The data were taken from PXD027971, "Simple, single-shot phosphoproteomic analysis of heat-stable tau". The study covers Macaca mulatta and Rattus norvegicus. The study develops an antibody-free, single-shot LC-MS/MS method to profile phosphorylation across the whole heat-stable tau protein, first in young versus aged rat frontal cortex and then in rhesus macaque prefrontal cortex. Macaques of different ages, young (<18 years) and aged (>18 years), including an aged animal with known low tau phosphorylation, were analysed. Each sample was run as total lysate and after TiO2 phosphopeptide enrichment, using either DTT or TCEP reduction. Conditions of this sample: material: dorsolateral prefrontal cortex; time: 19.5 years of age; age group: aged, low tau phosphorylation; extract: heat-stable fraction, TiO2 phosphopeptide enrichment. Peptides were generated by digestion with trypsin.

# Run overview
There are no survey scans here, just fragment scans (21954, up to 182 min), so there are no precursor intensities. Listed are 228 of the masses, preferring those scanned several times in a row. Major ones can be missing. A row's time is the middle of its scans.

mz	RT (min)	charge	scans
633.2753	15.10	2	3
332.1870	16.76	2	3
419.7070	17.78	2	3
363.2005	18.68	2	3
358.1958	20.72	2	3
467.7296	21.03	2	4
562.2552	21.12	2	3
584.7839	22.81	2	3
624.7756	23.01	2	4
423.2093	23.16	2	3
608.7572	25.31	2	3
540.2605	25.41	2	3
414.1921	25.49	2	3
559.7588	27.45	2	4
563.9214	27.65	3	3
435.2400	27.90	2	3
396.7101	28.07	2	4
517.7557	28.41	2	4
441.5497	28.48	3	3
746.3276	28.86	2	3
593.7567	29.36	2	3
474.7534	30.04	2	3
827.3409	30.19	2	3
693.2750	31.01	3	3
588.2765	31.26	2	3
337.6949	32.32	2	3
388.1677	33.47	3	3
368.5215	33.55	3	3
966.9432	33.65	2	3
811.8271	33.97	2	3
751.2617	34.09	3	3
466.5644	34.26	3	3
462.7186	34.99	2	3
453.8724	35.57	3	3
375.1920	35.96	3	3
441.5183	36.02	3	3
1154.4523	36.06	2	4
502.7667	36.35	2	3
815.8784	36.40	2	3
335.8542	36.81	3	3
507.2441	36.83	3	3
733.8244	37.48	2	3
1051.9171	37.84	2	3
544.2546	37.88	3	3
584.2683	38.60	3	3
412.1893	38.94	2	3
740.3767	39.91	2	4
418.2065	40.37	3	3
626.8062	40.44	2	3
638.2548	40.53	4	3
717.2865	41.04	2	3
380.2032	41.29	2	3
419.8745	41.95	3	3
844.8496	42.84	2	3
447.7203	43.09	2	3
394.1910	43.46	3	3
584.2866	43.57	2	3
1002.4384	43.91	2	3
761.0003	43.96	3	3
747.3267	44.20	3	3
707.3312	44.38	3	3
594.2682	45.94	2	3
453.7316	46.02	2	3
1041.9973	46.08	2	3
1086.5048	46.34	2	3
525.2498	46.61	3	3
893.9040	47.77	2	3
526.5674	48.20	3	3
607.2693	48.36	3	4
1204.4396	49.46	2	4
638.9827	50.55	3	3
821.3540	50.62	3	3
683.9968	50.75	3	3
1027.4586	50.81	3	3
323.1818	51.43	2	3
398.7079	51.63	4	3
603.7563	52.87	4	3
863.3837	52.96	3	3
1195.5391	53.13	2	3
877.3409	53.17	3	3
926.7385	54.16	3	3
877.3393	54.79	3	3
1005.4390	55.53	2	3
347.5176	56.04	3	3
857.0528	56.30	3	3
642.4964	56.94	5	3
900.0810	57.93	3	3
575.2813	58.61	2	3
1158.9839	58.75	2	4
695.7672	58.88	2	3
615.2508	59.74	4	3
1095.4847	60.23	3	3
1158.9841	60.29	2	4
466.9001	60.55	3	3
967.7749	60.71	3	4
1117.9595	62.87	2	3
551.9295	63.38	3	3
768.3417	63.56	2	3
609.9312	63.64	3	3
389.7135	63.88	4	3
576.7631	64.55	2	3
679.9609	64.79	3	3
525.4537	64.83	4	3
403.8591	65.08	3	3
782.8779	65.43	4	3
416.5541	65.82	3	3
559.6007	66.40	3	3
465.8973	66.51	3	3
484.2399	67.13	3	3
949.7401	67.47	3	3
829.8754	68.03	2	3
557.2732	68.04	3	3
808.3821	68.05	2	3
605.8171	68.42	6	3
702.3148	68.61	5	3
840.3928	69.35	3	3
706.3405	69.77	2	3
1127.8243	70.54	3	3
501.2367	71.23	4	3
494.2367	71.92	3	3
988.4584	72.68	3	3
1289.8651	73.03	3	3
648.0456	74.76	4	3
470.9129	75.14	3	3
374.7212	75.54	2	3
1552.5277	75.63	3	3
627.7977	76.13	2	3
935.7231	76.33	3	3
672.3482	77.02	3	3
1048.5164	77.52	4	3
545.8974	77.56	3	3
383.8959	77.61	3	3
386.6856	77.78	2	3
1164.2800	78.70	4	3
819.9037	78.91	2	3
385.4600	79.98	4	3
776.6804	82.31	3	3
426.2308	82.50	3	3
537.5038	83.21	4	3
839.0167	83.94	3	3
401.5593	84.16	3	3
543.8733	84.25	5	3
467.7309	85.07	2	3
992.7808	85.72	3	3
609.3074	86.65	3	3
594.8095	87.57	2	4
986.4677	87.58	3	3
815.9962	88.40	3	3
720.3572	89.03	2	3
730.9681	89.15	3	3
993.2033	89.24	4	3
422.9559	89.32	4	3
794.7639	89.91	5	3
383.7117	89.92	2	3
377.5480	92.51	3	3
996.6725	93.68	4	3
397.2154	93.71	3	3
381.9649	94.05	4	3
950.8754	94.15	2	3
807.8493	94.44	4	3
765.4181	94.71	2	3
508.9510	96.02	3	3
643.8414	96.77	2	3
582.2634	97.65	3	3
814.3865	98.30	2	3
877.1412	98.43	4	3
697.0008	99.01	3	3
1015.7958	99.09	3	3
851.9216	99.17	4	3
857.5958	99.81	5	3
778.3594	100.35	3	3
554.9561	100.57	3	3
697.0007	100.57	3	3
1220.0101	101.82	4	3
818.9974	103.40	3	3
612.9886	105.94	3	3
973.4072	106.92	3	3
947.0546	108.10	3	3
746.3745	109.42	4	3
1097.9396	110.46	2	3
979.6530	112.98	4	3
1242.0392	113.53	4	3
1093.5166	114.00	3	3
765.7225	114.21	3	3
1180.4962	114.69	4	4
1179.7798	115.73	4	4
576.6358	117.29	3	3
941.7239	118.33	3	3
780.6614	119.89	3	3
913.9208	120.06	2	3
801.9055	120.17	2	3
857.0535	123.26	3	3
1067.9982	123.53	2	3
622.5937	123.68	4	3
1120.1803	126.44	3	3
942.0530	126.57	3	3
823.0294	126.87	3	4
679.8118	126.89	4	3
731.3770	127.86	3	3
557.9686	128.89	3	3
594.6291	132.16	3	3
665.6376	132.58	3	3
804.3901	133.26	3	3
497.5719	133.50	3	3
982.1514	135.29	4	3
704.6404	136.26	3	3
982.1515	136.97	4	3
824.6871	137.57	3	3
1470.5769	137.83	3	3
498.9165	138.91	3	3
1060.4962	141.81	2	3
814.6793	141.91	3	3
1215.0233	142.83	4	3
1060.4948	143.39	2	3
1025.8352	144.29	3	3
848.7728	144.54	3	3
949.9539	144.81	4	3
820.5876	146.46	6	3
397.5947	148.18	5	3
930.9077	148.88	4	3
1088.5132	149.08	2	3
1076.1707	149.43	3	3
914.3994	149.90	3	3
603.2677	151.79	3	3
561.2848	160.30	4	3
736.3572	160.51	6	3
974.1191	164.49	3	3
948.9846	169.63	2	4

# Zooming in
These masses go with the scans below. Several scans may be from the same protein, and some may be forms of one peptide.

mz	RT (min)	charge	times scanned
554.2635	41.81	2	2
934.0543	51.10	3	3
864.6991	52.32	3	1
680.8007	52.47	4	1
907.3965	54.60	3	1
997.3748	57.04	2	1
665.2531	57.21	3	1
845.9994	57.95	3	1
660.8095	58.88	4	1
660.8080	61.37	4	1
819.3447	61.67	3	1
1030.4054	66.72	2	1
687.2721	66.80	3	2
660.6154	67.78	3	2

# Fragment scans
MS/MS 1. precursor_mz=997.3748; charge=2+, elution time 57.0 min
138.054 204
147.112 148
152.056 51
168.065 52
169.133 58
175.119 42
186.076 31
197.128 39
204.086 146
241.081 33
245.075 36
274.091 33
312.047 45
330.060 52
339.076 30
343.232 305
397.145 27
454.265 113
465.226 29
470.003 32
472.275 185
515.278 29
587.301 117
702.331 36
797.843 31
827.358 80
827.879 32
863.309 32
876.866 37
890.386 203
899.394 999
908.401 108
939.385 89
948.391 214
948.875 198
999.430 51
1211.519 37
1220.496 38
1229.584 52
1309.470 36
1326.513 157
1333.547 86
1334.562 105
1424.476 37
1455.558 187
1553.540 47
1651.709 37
First choice: GS[+79.9663]GGSS[+79.9663]GDELREDDEPVK (0.35); GS[+79.9663]GGS[+79.9663]SGDELREDDEPVK (0.30); GSGGS[+79.9663]S[+79.9663]GDELREDDEPVK (0.25)
Fragments explained for the first candidate:
147.11 y1+
343.23 y3+
472.28 y4+
587.30 y5+
702.33 y6+
1229.58 y10+
454.27 y4-H2O+
1309.47 b13-H3PO4+
1424.48 b14-H3PO4+
1553.54 b15-H3PO4+
948.39 p-H3PO4++

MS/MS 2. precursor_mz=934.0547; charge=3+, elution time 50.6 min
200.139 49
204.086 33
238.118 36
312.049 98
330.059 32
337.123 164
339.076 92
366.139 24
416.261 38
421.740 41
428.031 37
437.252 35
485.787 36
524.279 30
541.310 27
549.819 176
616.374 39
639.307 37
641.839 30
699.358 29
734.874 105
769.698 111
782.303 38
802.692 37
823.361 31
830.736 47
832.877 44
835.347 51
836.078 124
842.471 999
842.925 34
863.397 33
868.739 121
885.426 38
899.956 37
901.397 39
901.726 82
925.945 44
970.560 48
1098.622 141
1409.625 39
First choice: KAPSAS[+79.9663]DS[+79.9663]DSKADS[+79.9663]DGAKPETVAVAR (0.35); KAPS[+79.9663]ASDS[+79.9663]DSKADS[+79.9663]DGAKPETVAVAR (0.35); KAPSAS[+79.9663]DSDS[+79.9663]KADS[+79.9663]DGAKPETVAVAR (0.10); KAPS[+79.9663]ASDSDS[+79.9663]KADS[+79.9663]DGAKPETVAVAR (0.05); anything else (0.15)
Fragments explained for the first candidate:
416.26 y4+
616.37 y6+
842.47 y8+
421.74 y8++
970.56 y9+
485.79 y9++
1098.62 y11+
549.82 y11++
200.14 b2+
541.31 y11-NH3++
641.84 y13-H3PO4++
699.36 y14-H3PO4++
734.87 y15-H3PO4++
899.96 y18-H3PO4++
437.25 b5-H2O+
524.28 b6-H3PO4+
639.31 b7-H3PO4+
901.40 p-H3PO4+++
901.73 p-H3PO4+++ 13C

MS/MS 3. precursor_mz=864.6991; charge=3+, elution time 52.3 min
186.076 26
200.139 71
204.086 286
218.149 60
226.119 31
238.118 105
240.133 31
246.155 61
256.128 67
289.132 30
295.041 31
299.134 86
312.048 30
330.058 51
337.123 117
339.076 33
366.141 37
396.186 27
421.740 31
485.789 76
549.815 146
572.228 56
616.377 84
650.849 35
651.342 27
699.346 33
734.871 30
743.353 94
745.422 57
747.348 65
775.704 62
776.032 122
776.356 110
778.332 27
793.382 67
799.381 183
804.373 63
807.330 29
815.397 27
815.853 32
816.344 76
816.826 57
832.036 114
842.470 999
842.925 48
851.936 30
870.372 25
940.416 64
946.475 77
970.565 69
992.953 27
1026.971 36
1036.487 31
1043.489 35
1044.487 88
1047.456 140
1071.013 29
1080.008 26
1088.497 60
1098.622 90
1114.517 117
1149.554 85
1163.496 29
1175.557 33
First choice: APS[+79.9663]ASDSDSKADS[+79.9663]DGAKPETVAVAR (0.40); APSAS[+79.9663]DSDSKADS[+79.9663]DGAKPETVAVAR (0.15); APS[+79.9663]ASDS[+79.9663]DSKADSDGAKPETVAVAR (0.10); APS[+79.9663]ASDSDS[+79.9663]KADSDGAKPETVAVAR (0.10); anything else (0.25)
Fragments explained for the first candidate:
246.16 y2+
616.38 y6+
745.42 y7+
842.47 y8+
421.74 y8++
970.57 y9+
485.79 y9++
1098.62 y11+
549.82 y11++
699.35 y14-H3PO4++
734.87 y15-H3PO4++
940.42 y18-NH3++
1044.49 y21-H3PO4++
1080.01 y22-H3PO4++
238.12 b3-H3PO4+
396.19 b5-H3PO4+
832.04 p-H3PO4+++
200.14 int. KA

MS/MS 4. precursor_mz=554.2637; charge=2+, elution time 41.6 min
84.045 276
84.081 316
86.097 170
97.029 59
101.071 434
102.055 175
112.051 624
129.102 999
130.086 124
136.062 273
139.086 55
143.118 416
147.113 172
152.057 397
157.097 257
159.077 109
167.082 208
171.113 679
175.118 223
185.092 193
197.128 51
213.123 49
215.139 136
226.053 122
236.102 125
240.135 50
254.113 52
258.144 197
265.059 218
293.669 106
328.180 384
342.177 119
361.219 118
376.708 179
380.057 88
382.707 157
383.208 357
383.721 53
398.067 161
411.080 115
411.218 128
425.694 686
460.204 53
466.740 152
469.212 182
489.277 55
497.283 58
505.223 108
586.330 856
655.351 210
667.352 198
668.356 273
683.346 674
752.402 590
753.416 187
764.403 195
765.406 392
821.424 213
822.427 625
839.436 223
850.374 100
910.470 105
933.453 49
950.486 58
First choice: VASPS[+79.9663]PQSVR (0.99)
Peaks accounted for:
175.12 y1+
361.22 y3+
489.28 y4+
586.33 y5+
293.67 y5++
850.37 y7+
425.69 y7++
469.21 y8++
171.11 b2+
258.14 b3+
655.35 y6-H3PO4+
328.18 y6-H3PO4++
752.40 y7-H3PO4+
376.71 y7-H3PO4++
839.44 y8-H3PO4+
460.20 y8-H2O++
910.47 y9-H3PO4+
240.14 b3-H2O+
143.12 a2+
84.05 imm. Q-NH3
101.07 imm. Q

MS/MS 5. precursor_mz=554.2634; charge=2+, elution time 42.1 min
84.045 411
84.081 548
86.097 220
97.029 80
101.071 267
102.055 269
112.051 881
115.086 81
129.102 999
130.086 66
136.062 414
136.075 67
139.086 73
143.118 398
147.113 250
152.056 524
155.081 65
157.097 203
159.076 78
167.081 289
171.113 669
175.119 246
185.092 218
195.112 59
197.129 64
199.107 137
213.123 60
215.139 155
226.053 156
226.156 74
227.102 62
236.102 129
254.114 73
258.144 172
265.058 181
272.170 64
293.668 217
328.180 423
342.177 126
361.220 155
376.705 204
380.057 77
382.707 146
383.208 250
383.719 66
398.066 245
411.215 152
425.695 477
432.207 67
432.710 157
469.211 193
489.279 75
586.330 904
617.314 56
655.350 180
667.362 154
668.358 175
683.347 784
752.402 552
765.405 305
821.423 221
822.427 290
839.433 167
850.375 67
Same precursor as scan 4. Shared peaks include scan 4's y1+, y3+, y4+, y5+, y5++, y7+, y7++ and y8++.
First choice: VASPS[+79.9663]PQSVR (0.99)
Peaks accounted for:
175.12 y1+
361.22 y3+
489.28 y4+
586.33 y5+
293.67 y5++
850.38 y7+
425.70 y7++
469.21 y8++
171.11 b2+
258.14 b3+
655.35 y6-H3PO4+
328.18 y6-H3PO4++
752.40 y7-H3PO4+
376.71 y7-H3PO4++
839.43 y8-H3PO4+
143.12 a2+
84.05 imm. Q-NH3
101.07 imm. Q

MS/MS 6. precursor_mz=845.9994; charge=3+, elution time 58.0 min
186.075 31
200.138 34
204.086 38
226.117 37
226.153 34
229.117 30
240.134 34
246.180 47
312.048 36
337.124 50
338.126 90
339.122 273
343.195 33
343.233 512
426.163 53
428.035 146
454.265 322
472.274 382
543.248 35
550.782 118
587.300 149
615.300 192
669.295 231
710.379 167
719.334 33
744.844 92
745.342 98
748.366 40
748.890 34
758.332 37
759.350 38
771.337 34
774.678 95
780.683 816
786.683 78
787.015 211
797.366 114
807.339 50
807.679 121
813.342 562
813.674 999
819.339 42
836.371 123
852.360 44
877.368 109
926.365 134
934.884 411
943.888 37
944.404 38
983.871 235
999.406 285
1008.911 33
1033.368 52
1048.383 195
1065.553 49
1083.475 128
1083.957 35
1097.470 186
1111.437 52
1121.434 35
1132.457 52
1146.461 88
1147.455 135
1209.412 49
First choice: GEAERGS[+79.9663]GGS[+79.9663]SGDELREDDEPVK (0.75); GEAERGS[+79.9663]GGSS[+79.9663]GDELREDDEPVK (0.10); anything else (0.15)
Fragments explained for the first candidate:
246.18 y2+
343.23 y3+
472.27 y4+
587.30 y5+
550.78 y9++
615.30 y10++
744.84 y13++
543.25 b5+
454.27 y4-H2O+
819.34 y14-H2O++
836.37 y16-H3PO4++
669.30 b7-H3PO4+
1209.41 b13-H3PO4+
926.37 b18-H3PO4++
983.87 b19-H3PO4++
1048.38 b20-H3PO4++
1146.46 b22-H3PO4++
813.34 p-H3PO4+++
745.34 y13++ 13C
813.67 p-H3PO4+++ 13C

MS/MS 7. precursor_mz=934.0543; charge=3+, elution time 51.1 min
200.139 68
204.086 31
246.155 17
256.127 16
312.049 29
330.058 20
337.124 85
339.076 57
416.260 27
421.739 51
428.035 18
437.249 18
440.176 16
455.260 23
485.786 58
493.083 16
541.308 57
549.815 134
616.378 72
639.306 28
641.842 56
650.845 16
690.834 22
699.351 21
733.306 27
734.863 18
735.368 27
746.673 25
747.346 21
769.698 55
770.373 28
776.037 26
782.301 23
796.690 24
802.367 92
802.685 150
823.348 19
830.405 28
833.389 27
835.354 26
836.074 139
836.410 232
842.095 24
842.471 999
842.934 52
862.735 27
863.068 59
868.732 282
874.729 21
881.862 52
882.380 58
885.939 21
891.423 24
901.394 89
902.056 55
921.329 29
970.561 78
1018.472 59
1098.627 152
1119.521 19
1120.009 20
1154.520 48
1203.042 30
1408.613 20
First choice: KAPSAS[+79.9663]DS[+79.9663]DSKADS[+79.9663]DGAKPETVAVAR (0.75); KAPS[+79.9663]ASDS[+79.9663]DSKADS[+79.9663]DGAKPETVAVAR (0.15)
Fragments explained for the first candidate:
246.16 y2+
416.26 y4+
616.38 y6+
842.47 y8+
421.74 y8++
970.56 y9+
485.79 y9++
1098.63 y11+
549.82 y11++
690.83 y13++
891.42 y17++
200.14 b2+
455.26 b5+
541.31 y11-NH3++
641.84 y13-H3PO4++
699.35 y14-H3PO4++
437.25 b5-H2O+
639.31 b7-H3PO4+
921.33 b9-H3PO4+
901.39 p-H3PO4+++
256.13 int. APS

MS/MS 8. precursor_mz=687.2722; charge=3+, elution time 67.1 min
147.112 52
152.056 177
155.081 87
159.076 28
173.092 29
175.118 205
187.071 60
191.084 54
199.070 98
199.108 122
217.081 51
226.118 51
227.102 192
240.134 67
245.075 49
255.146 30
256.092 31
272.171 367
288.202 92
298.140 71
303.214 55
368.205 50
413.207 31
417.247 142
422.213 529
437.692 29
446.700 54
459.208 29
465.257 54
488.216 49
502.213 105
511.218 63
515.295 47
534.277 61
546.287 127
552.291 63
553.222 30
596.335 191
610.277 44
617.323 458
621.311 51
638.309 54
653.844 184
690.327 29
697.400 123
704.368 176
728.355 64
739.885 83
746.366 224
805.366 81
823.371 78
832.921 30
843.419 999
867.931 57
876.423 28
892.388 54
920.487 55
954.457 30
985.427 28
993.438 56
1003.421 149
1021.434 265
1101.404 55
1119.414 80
First choice: GRGPPSS[+79.9663]SDS[+79.9663]EPEAELER (0.50); GRGPPSSS[+79.9663]DS[+79.9663]EPEAELER (0.35); GRGPPS[+79.9663]SSDS[+79.9663]EPEAELER (0.10)
Fragments explained for the first candidate:
175.12 y1+
417.25 y3+
546.29 y4+
617.32 y5+
746.37 y6+
843.42 y7+
422.21 y7++
368.21 b4+
465.26 b5+
552.29 b6+
728.36 y6-H2O+
413.21 y7-H2O++
954.46 y8-H2O+
534.28 b6-H2O+
621.31 b7-H3PO4+
823.37 b9-H3PO4+
1119.41 b11-H3PO4+
155.08 int. GP
199.11 int. EP-CO
227.10 int. EP
298.14 int. PEA

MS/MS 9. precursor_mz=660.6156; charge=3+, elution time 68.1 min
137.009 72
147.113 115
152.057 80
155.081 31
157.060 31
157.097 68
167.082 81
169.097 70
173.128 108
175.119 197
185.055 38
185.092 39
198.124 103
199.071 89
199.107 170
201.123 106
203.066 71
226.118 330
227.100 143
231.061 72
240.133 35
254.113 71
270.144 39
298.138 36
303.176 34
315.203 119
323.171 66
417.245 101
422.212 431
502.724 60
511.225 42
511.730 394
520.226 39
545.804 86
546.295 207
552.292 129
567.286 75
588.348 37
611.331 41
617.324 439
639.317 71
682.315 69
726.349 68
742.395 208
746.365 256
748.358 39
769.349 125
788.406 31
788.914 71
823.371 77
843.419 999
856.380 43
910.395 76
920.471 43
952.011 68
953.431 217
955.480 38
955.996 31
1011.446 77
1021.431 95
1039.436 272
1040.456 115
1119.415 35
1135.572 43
First choice: GRGPPSSSDS[+79.9663]EPEAELER (0.70); GRGPPSSS[+79.9663]DSEPEAELER (0.25)
Fragments explained for the first candidate:
175.12 y1+
417.25 y3+
617.32 y5+
746.37 y6+
843.42 y7+
422.21 y7++
552.29 b6+
639.32 b7+
726.35 b8+
823.37 b9-H2O+
910.40 b10-H3PO4+
1039.44 b11-H3PO4+
1119.42 b11-H2O+
520.23 b11-H3PO4++
155.08 int. GP
157.10 int. PS-CO
167.08 int. PS-H2O
185.06 int. SD-H2O
185.09 int. PS
199.11 int. EP-CO
203.07 int. SD
227.10 int. EP
298.14 int. PEA

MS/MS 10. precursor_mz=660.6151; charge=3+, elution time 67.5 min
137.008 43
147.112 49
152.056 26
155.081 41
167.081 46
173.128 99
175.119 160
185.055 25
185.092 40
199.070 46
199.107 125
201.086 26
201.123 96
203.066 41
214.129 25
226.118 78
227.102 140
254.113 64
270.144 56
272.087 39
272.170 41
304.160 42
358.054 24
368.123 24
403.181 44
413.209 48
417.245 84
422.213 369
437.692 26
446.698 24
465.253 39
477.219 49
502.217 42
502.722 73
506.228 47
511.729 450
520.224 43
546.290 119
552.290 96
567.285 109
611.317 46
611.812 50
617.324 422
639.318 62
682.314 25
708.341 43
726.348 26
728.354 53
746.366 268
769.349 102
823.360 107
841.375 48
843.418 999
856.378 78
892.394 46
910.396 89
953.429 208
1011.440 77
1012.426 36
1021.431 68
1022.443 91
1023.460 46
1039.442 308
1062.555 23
First choice: GRGPPSSSDS[+79.9663]EPEAELER (0.95)
Peaks accounted for:
175.12 y1+
304.16 y2+
417.25 y3+
546.29 y4+
617.32 y5+
746.37 y6+
843.42 y7+
422.21 y7++
214.13 b2+
465.25 b5+
552.29 b6+
639.32 b7+
726.35 b8+
841.38 b9+
728.35 y6-H2O+
413.21 y7-H2O++
708.34 b8-H2O+
823.36 b9-H2O+
910.40 b10-H3PO4+
1039.44 b11-H3PO4+
520.22 b11-H3PO4++
155.08 int. GP
167.08 int. PS-H2O
185.06 int. SD-H2O
185.09 int. PS
199.11 int. EP-CO
201.09 int. EA
203.07 int. SD
227.10 int. EP

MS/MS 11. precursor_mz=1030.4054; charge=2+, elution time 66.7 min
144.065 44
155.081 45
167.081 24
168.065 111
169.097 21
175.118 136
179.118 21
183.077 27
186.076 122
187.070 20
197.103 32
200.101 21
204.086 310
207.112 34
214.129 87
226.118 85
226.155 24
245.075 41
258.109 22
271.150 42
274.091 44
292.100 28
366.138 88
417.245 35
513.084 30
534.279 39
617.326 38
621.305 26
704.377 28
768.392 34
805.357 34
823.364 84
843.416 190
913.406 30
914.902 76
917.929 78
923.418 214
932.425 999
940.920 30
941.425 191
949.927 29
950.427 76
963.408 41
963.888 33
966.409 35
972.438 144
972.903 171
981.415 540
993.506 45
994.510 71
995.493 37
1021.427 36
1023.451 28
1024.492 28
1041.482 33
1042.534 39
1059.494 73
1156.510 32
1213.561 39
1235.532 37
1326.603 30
First choice: GRGPPS[+79.9663]SSDS[+79.9663]EPEAELER (0.30); GRGPPSSS[+79.9663]DS[+79.9663]EPEAELER (0.25); GRGPPSS[+79.9663]SDS[+79.9663]EPEAELER (0.20); GRGPPS[+79.9663]SS[+79.9663]DSEPEAELER (0.10)
Fragments explained for the first candidate:
175.12 y1+
417.25 y3+
617.33 y5+
843.42 y7+
214.13 b2+
271.15 b3+
1041.48 y9-H3PO4+
1156.51 y10-H3PO4+
197.10 b2-NH3+
534.28 b6-H3PO4+
621.31 b7-H3PO4+
823.36 b9-H3PO4+
981.42 p-H3PO4++

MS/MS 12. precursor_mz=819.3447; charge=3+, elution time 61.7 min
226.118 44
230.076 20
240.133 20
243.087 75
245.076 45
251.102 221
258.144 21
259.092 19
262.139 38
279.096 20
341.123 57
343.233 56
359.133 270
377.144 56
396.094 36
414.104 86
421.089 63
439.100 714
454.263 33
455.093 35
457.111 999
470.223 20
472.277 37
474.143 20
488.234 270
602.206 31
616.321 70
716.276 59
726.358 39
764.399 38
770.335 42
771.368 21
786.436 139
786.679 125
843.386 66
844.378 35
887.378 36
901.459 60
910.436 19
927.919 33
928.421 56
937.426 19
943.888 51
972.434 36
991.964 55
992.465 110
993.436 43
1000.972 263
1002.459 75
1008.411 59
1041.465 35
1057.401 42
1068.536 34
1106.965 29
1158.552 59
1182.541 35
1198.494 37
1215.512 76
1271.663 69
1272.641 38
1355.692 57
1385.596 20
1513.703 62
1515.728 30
First choice: GEAERGS[+79.9663]GGSSGDELREDDEPVK (0.20); GEAERGSGGS[+79.9663]SGDELREDDEPVK (0.20); GEAERGSGGSS[+79.9663]GDELREDDEPVK (0.20); anything else (0.40)
Fragments explained for the first candidate:
343.23 y3+
472.28 y4+
1057.40 b20++
454.26 y4-H2O+
943.89 b19-H3PO4++
1008.41 b20-H3PO4++
786.68 p-H3PO4+++

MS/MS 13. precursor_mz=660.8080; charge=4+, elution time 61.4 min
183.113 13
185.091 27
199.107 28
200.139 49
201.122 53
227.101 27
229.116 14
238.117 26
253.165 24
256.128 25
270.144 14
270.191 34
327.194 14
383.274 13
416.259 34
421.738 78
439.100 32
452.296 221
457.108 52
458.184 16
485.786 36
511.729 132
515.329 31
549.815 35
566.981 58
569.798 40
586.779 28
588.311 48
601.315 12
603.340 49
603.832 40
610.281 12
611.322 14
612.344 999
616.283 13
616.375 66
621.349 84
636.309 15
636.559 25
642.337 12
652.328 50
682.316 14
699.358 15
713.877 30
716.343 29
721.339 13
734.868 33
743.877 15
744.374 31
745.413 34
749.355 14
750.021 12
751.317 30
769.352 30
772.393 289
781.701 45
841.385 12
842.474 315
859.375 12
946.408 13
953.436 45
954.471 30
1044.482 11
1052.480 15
First choice: KAPSASDSDSKADS[+79.9663]DGAKPETVAVAR (0.95)
Peaks accounted for:
416.26 y4+
515.33 y5+
616.38 y6+
745.41 y7+
842.47 y8+
421.74 y8++
485.79 y9++
549.82 y11++
200.14 b2+
859.38 b9+
946.41 b10+
682.32 y13-NH3++
699.36 y14-H3PO4++
734.87 y15-H3PO4++
1044.48 y21-H3PO4++
183.11 b2-NH3+
751.32 b16-H3PO4++
636.31 p-H3PO4++++
238.12 int. APS-H2O
256.13 int. APS
458.18 int. PSASD
636.56 p-H3PO4++++ 13C

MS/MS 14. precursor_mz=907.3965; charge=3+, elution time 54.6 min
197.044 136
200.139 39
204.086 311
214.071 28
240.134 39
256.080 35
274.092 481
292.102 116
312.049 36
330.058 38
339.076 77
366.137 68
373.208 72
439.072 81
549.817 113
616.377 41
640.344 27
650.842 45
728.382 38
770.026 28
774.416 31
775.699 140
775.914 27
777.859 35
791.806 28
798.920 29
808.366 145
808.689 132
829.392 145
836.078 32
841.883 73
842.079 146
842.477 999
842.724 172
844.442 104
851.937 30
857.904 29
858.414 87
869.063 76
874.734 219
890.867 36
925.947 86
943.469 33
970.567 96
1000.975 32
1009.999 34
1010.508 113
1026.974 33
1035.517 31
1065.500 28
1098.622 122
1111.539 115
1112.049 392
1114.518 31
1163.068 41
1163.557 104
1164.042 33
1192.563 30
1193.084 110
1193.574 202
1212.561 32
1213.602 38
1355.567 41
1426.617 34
First choice: KAPS[+79.9663]ASDSDSKADS[+79.9663]DGAKPETVAVAR (0.20); KAPS[+79.9663]ASDS[+79.9663]DSKADSDGAKPETVAVAR (0.15); KAPSAS[+79.9663]DSDSKADS[+79.9663]DGAKPETVAVAR (0.15); KAPS[+79.9663]ASDSDS[+79.9663]KADSDGAKPETVAVAR (0.15); anything else (0.35)
Fragments explained for the first candidate:
616.38 y6+
842.48 y8+
970.57 y9+
1098.62 y11+
549.82 y11++
200.14 b2+
798.92 y16-H3PO4++
943.47 y19-H3PO4++
1000.98 y20-H3PO4++
890.87 b18-H3PO4++
874.73 p-H3PO4+++

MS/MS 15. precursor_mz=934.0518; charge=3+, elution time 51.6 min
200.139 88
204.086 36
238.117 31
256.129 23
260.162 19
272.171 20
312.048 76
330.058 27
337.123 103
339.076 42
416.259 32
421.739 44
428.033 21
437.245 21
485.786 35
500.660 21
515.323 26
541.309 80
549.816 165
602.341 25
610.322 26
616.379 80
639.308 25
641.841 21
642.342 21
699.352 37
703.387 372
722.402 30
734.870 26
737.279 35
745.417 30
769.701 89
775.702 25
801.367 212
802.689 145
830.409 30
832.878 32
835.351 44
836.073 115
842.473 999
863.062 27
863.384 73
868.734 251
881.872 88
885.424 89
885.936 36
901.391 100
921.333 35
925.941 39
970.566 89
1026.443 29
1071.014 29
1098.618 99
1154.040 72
First choice: KAPS[+79.9663]ASDS[+79.9663]DSKADS[+79.9663]DGAKPETVAVAR (0.45); KAPSAS[+79.9663]DS[+79.9663]DSKADS[+79.9663]DGAKPETVAVAR (0.30); KAPS[+79.9663]ASDSDS[+79.9663]KADS[+79.9663]DGAKPETVAVAR (0.10); KAPSAS[+79.9663]DSDS[+79.9663]KADS[+79.9663]DGAKPETVAVAR (0.05)
Fragments explained for the first candidate:
416.26 y4+
515.32 y5+
616.38 y6+
745.42 y7+
842.47 y8+
421.74 y8++
970.57 y9+
485.79 y9++
1098.62 y11+
549.82 y11++
200.14 b2+
737.28 b7+
541.31 y11-NH3++
641.84 y13-H3PO4++
699.35 y14-H3PO4++
734.87 y15-H3PO4++
437.25 b5-H3PO4+
639.31 b7-H3PO4+
921.33 b9-H3PO4+
901.39 p-H3PO4+++
642.34 y13-H3PO4++ 13C

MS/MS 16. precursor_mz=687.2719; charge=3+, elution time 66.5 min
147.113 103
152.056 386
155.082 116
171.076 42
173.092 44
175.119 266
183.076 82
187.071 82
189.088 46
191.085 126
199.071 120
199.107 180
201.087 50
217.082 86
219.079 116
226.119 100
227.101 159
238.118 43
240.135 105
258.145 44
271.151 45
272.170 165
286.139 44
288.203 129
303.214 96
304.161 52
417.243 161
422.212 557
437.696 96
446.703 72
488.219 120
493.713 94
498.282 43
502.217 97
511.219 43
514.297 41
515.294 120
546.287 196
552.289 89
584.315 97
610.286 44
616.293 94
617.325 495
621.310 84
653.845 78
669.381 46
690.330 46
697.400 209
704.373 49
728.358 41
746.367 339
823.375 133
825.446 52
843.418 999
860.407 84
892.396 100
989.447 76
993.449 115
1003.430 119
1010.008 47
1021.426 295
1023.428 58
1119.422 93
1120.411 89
First choice: GRGPPSS[+79.9663]SDS[+79.9663]EPEAELER (0.50); GRGPPSSS[+79.9663]DS[+79.9663]EPEAELER (0.35); GRGPPSS[+79.9663]S[+79.9663]DSEPEAELER (0.10)
Fragments explained for the first candidate:
175.12 y1+
304.16 y2+
417.24 y3+
546.29 y4+
617.33 y5+
746.37 y6+
843.42 y7+
422.21 y7++
271.15 b3+
552.29 b6+
728.36 y6-H2O+
621.31 b7-H3PO4+
823.38 b9-H3PO4+
155.08 int. GP
173.09 int. EA-CO
183.08 int. EA-H2O
199.11 int. EP-CO
201.09 int. EA
227.10 int. EP

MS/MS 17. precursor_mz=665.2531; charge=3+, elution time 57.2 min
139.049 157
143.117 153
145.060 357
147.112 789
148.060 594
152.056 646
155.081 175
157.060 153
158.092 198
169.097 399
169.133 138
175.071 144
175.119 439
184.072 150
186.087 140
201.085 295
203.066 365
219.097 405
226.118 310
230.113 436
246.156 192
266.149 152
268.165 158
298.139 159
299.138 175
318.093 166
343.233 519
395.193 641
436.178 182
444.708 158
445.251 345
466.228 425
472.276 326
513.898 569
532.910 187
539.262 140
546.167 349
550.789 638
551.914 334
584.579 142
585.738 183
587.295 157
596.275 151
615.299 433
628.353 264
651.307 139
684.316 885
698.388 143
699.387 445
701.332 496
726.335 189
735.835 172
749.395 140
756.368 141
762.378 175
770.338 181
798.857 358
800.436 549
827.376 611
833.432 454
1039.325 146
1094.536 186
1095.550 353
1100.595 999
First choice: GSGGS[+79.9663]S[+79.9663]GDELREDDEPVK (0.50); GS[+79.9663]GGSS[+79.9663]GDELREDDEPVK (0.45); GS[+79.9663]GGS[+79.9663]SGDELREDDEPVK (0.05)
Fragments explained for the first candidate:
147.11 y1+
343.23 y3+
472.28 y4+
587.30 y5+
550.79 y9++
615.30 y10++
701.33 y12++
145.06 b2+
684.32 y6-H2O+
735.84 y13-H3PO4++
184.07 b3-H2O+

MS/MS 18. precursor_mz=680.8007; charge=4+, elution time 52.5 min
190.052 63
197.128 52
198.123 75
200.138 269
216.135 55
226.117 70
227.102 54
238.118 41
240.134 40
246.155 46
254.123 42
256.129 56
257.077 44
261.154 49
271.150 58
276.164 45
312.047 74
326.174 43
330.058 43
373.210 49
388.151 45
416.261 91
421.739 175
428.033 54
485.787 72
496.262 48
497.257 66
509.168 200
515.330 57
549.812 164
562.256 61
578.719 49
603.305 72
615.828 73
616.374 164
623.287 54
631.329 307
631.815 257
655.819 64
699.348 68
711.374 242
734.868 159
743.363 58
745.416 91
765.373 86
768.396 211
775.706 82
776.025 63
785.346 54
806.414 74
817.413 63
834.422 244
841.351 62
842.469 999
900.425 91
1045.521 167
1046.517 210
First choice: KAPSASDS[+79.9663]DSKADS[+79.9663]DGAKPETVAVAR (0.25); KAPSAS[+79.9663]DSDSKADS[+79.9663]DGAKPETVAVAR (0.20); KAPS[+79.9663]ASDSDSKADS[+79.9663]DGAKPETVAVAR (0.20); KAPSASDSDS[+79.9663]KADS[+79.9663]DGAKPETVAVAR (0.15); anything else (0.20)
Fragments explained for the first candidate:
246.16 y2+
416.26 y4+
515.33 y5+
616.37 y6+
745.42 y7+
373.21 y7++
842.47 y8+
421.74 y8++
485.79 y9++
549.81 y11++
200.14 b2+
699.35 y14-H3PO4++
734.87 y15-H3PO4++
238.12 int. APS-H2O
256.13 int. APS

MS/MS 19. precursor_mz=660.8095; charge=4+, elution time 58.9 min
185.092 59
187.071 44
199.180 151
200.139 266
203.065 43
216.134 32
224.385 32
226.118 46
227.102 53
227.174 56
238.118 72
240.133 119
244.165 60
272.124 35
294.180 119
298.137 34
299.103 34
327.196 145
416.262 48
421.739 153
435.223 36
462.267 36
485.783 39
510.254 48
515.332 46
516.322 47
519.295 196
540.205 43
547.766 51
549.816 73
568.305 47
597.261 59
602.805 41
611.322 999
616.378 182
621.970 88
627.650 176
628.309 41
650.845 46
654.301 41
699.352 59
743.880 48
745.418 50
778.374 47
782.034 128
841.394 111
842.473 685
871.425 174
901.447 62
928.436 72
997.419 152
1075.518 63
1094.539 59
First choice: KAPSAS[+79.9663]DSDSKADSDGAKPETVAVAR (0.25); KAPSASDS[+79.9663]DSKADSDGAKPETVAVAR (0.25); KAPS[+79.9663]ASDSDSKADSDGAKPETVAVAR (0.20); KAPSASDSDS[+79.9663]KADSDGAKPETVAVAR (0.20)
Fragments explained for the first candidate:
416.26 y4+
515.33 y5+
616.38 y6+
745.42 y7+
842.47 y8+
421.74 y8++
485.78 y9++
549.82 y11++
650.85 y13++
743.88 y15++
200.14 b2+
699.35 y14-H2O++

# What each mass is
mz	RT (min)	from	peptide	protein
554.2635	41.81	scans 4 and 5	VASPS[+79.9663]PQSVR	SRRM1
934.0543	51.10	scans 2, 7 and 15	KAPSAS[+79.9663]DS[+79.9663]DSKADS[+79.9663]DGAKPETVAVAR (site uncertain)	HDGFRP2
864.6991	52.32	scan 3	APS[+79.9663]ASDSDSKADS[+79.9663]DGAKPETVAVAR (only a guess)	HDGFRP2, if the peptide is right
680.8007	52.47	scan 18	KAPSASDS[+79.9663]DSKADS[+79.9663]DGAKPETVAVAR (site uncertain)	HDGFRP2
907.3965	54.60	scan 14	KAPS[+79.9663]ASDSDSKADS[+79.9663]DGAKPETVAVAR (only a guess)	HDGFRP2, if the peptide is right
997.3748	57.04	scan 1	GS[+79.9663]GGSS[+79.9663]GDELREDDEPVK (site uncertain)	HDGFRP2
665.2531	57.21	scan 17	GSGGS[+79.9663]S[+79.9663]GDELREDDEPVK (site uncertain)	HDGFRP2
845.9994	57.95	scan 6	GEAERGS[+79.9663]GGS[+79.9663]SGDELREDDEPVK (site uncertain)	HDGFRP2
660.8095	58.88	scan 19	KAPSAS[+79.9663]DSDSKADSDGAKPETVAVAR (site uncertain)	HDGFRP2
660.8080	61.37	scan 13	KAPSASDSDSKADS[+79.9663]DGAKPETVAVAR	HDGFRP2
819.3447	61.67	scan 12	GEAERGS[+79.9663]GGSSGDELREDDEPVK (only a guess)	HDGFRP2, if the peptide is right
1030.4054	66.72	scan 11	GRGPPS[+79.9663]SSDS[+79.9663]EPEAELER (site uncertain)	HDGFRP2
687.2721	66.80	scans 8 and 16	GRGPPSS[+79.9663]SDS[+79.9663]EPEAELER (site uncertain)	HDGFRP2
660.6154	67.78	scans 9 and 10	GRGPPSSSDS[+79.9663]EPEAELER	HDGFRP2

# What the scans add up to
- Scans 1, 2, 6, 7, 8, 9, 10, 11, 13, 15, 16, 17, 18 and 19: 4 peptides of Hepatoma-derived growth factor-related protein 2 (HDGFRP2, I0FH21). These scans cover residues 227-252, 360-382 and 390-407 of its 671 residues. Scans 3, 12 and 14 may belong here too.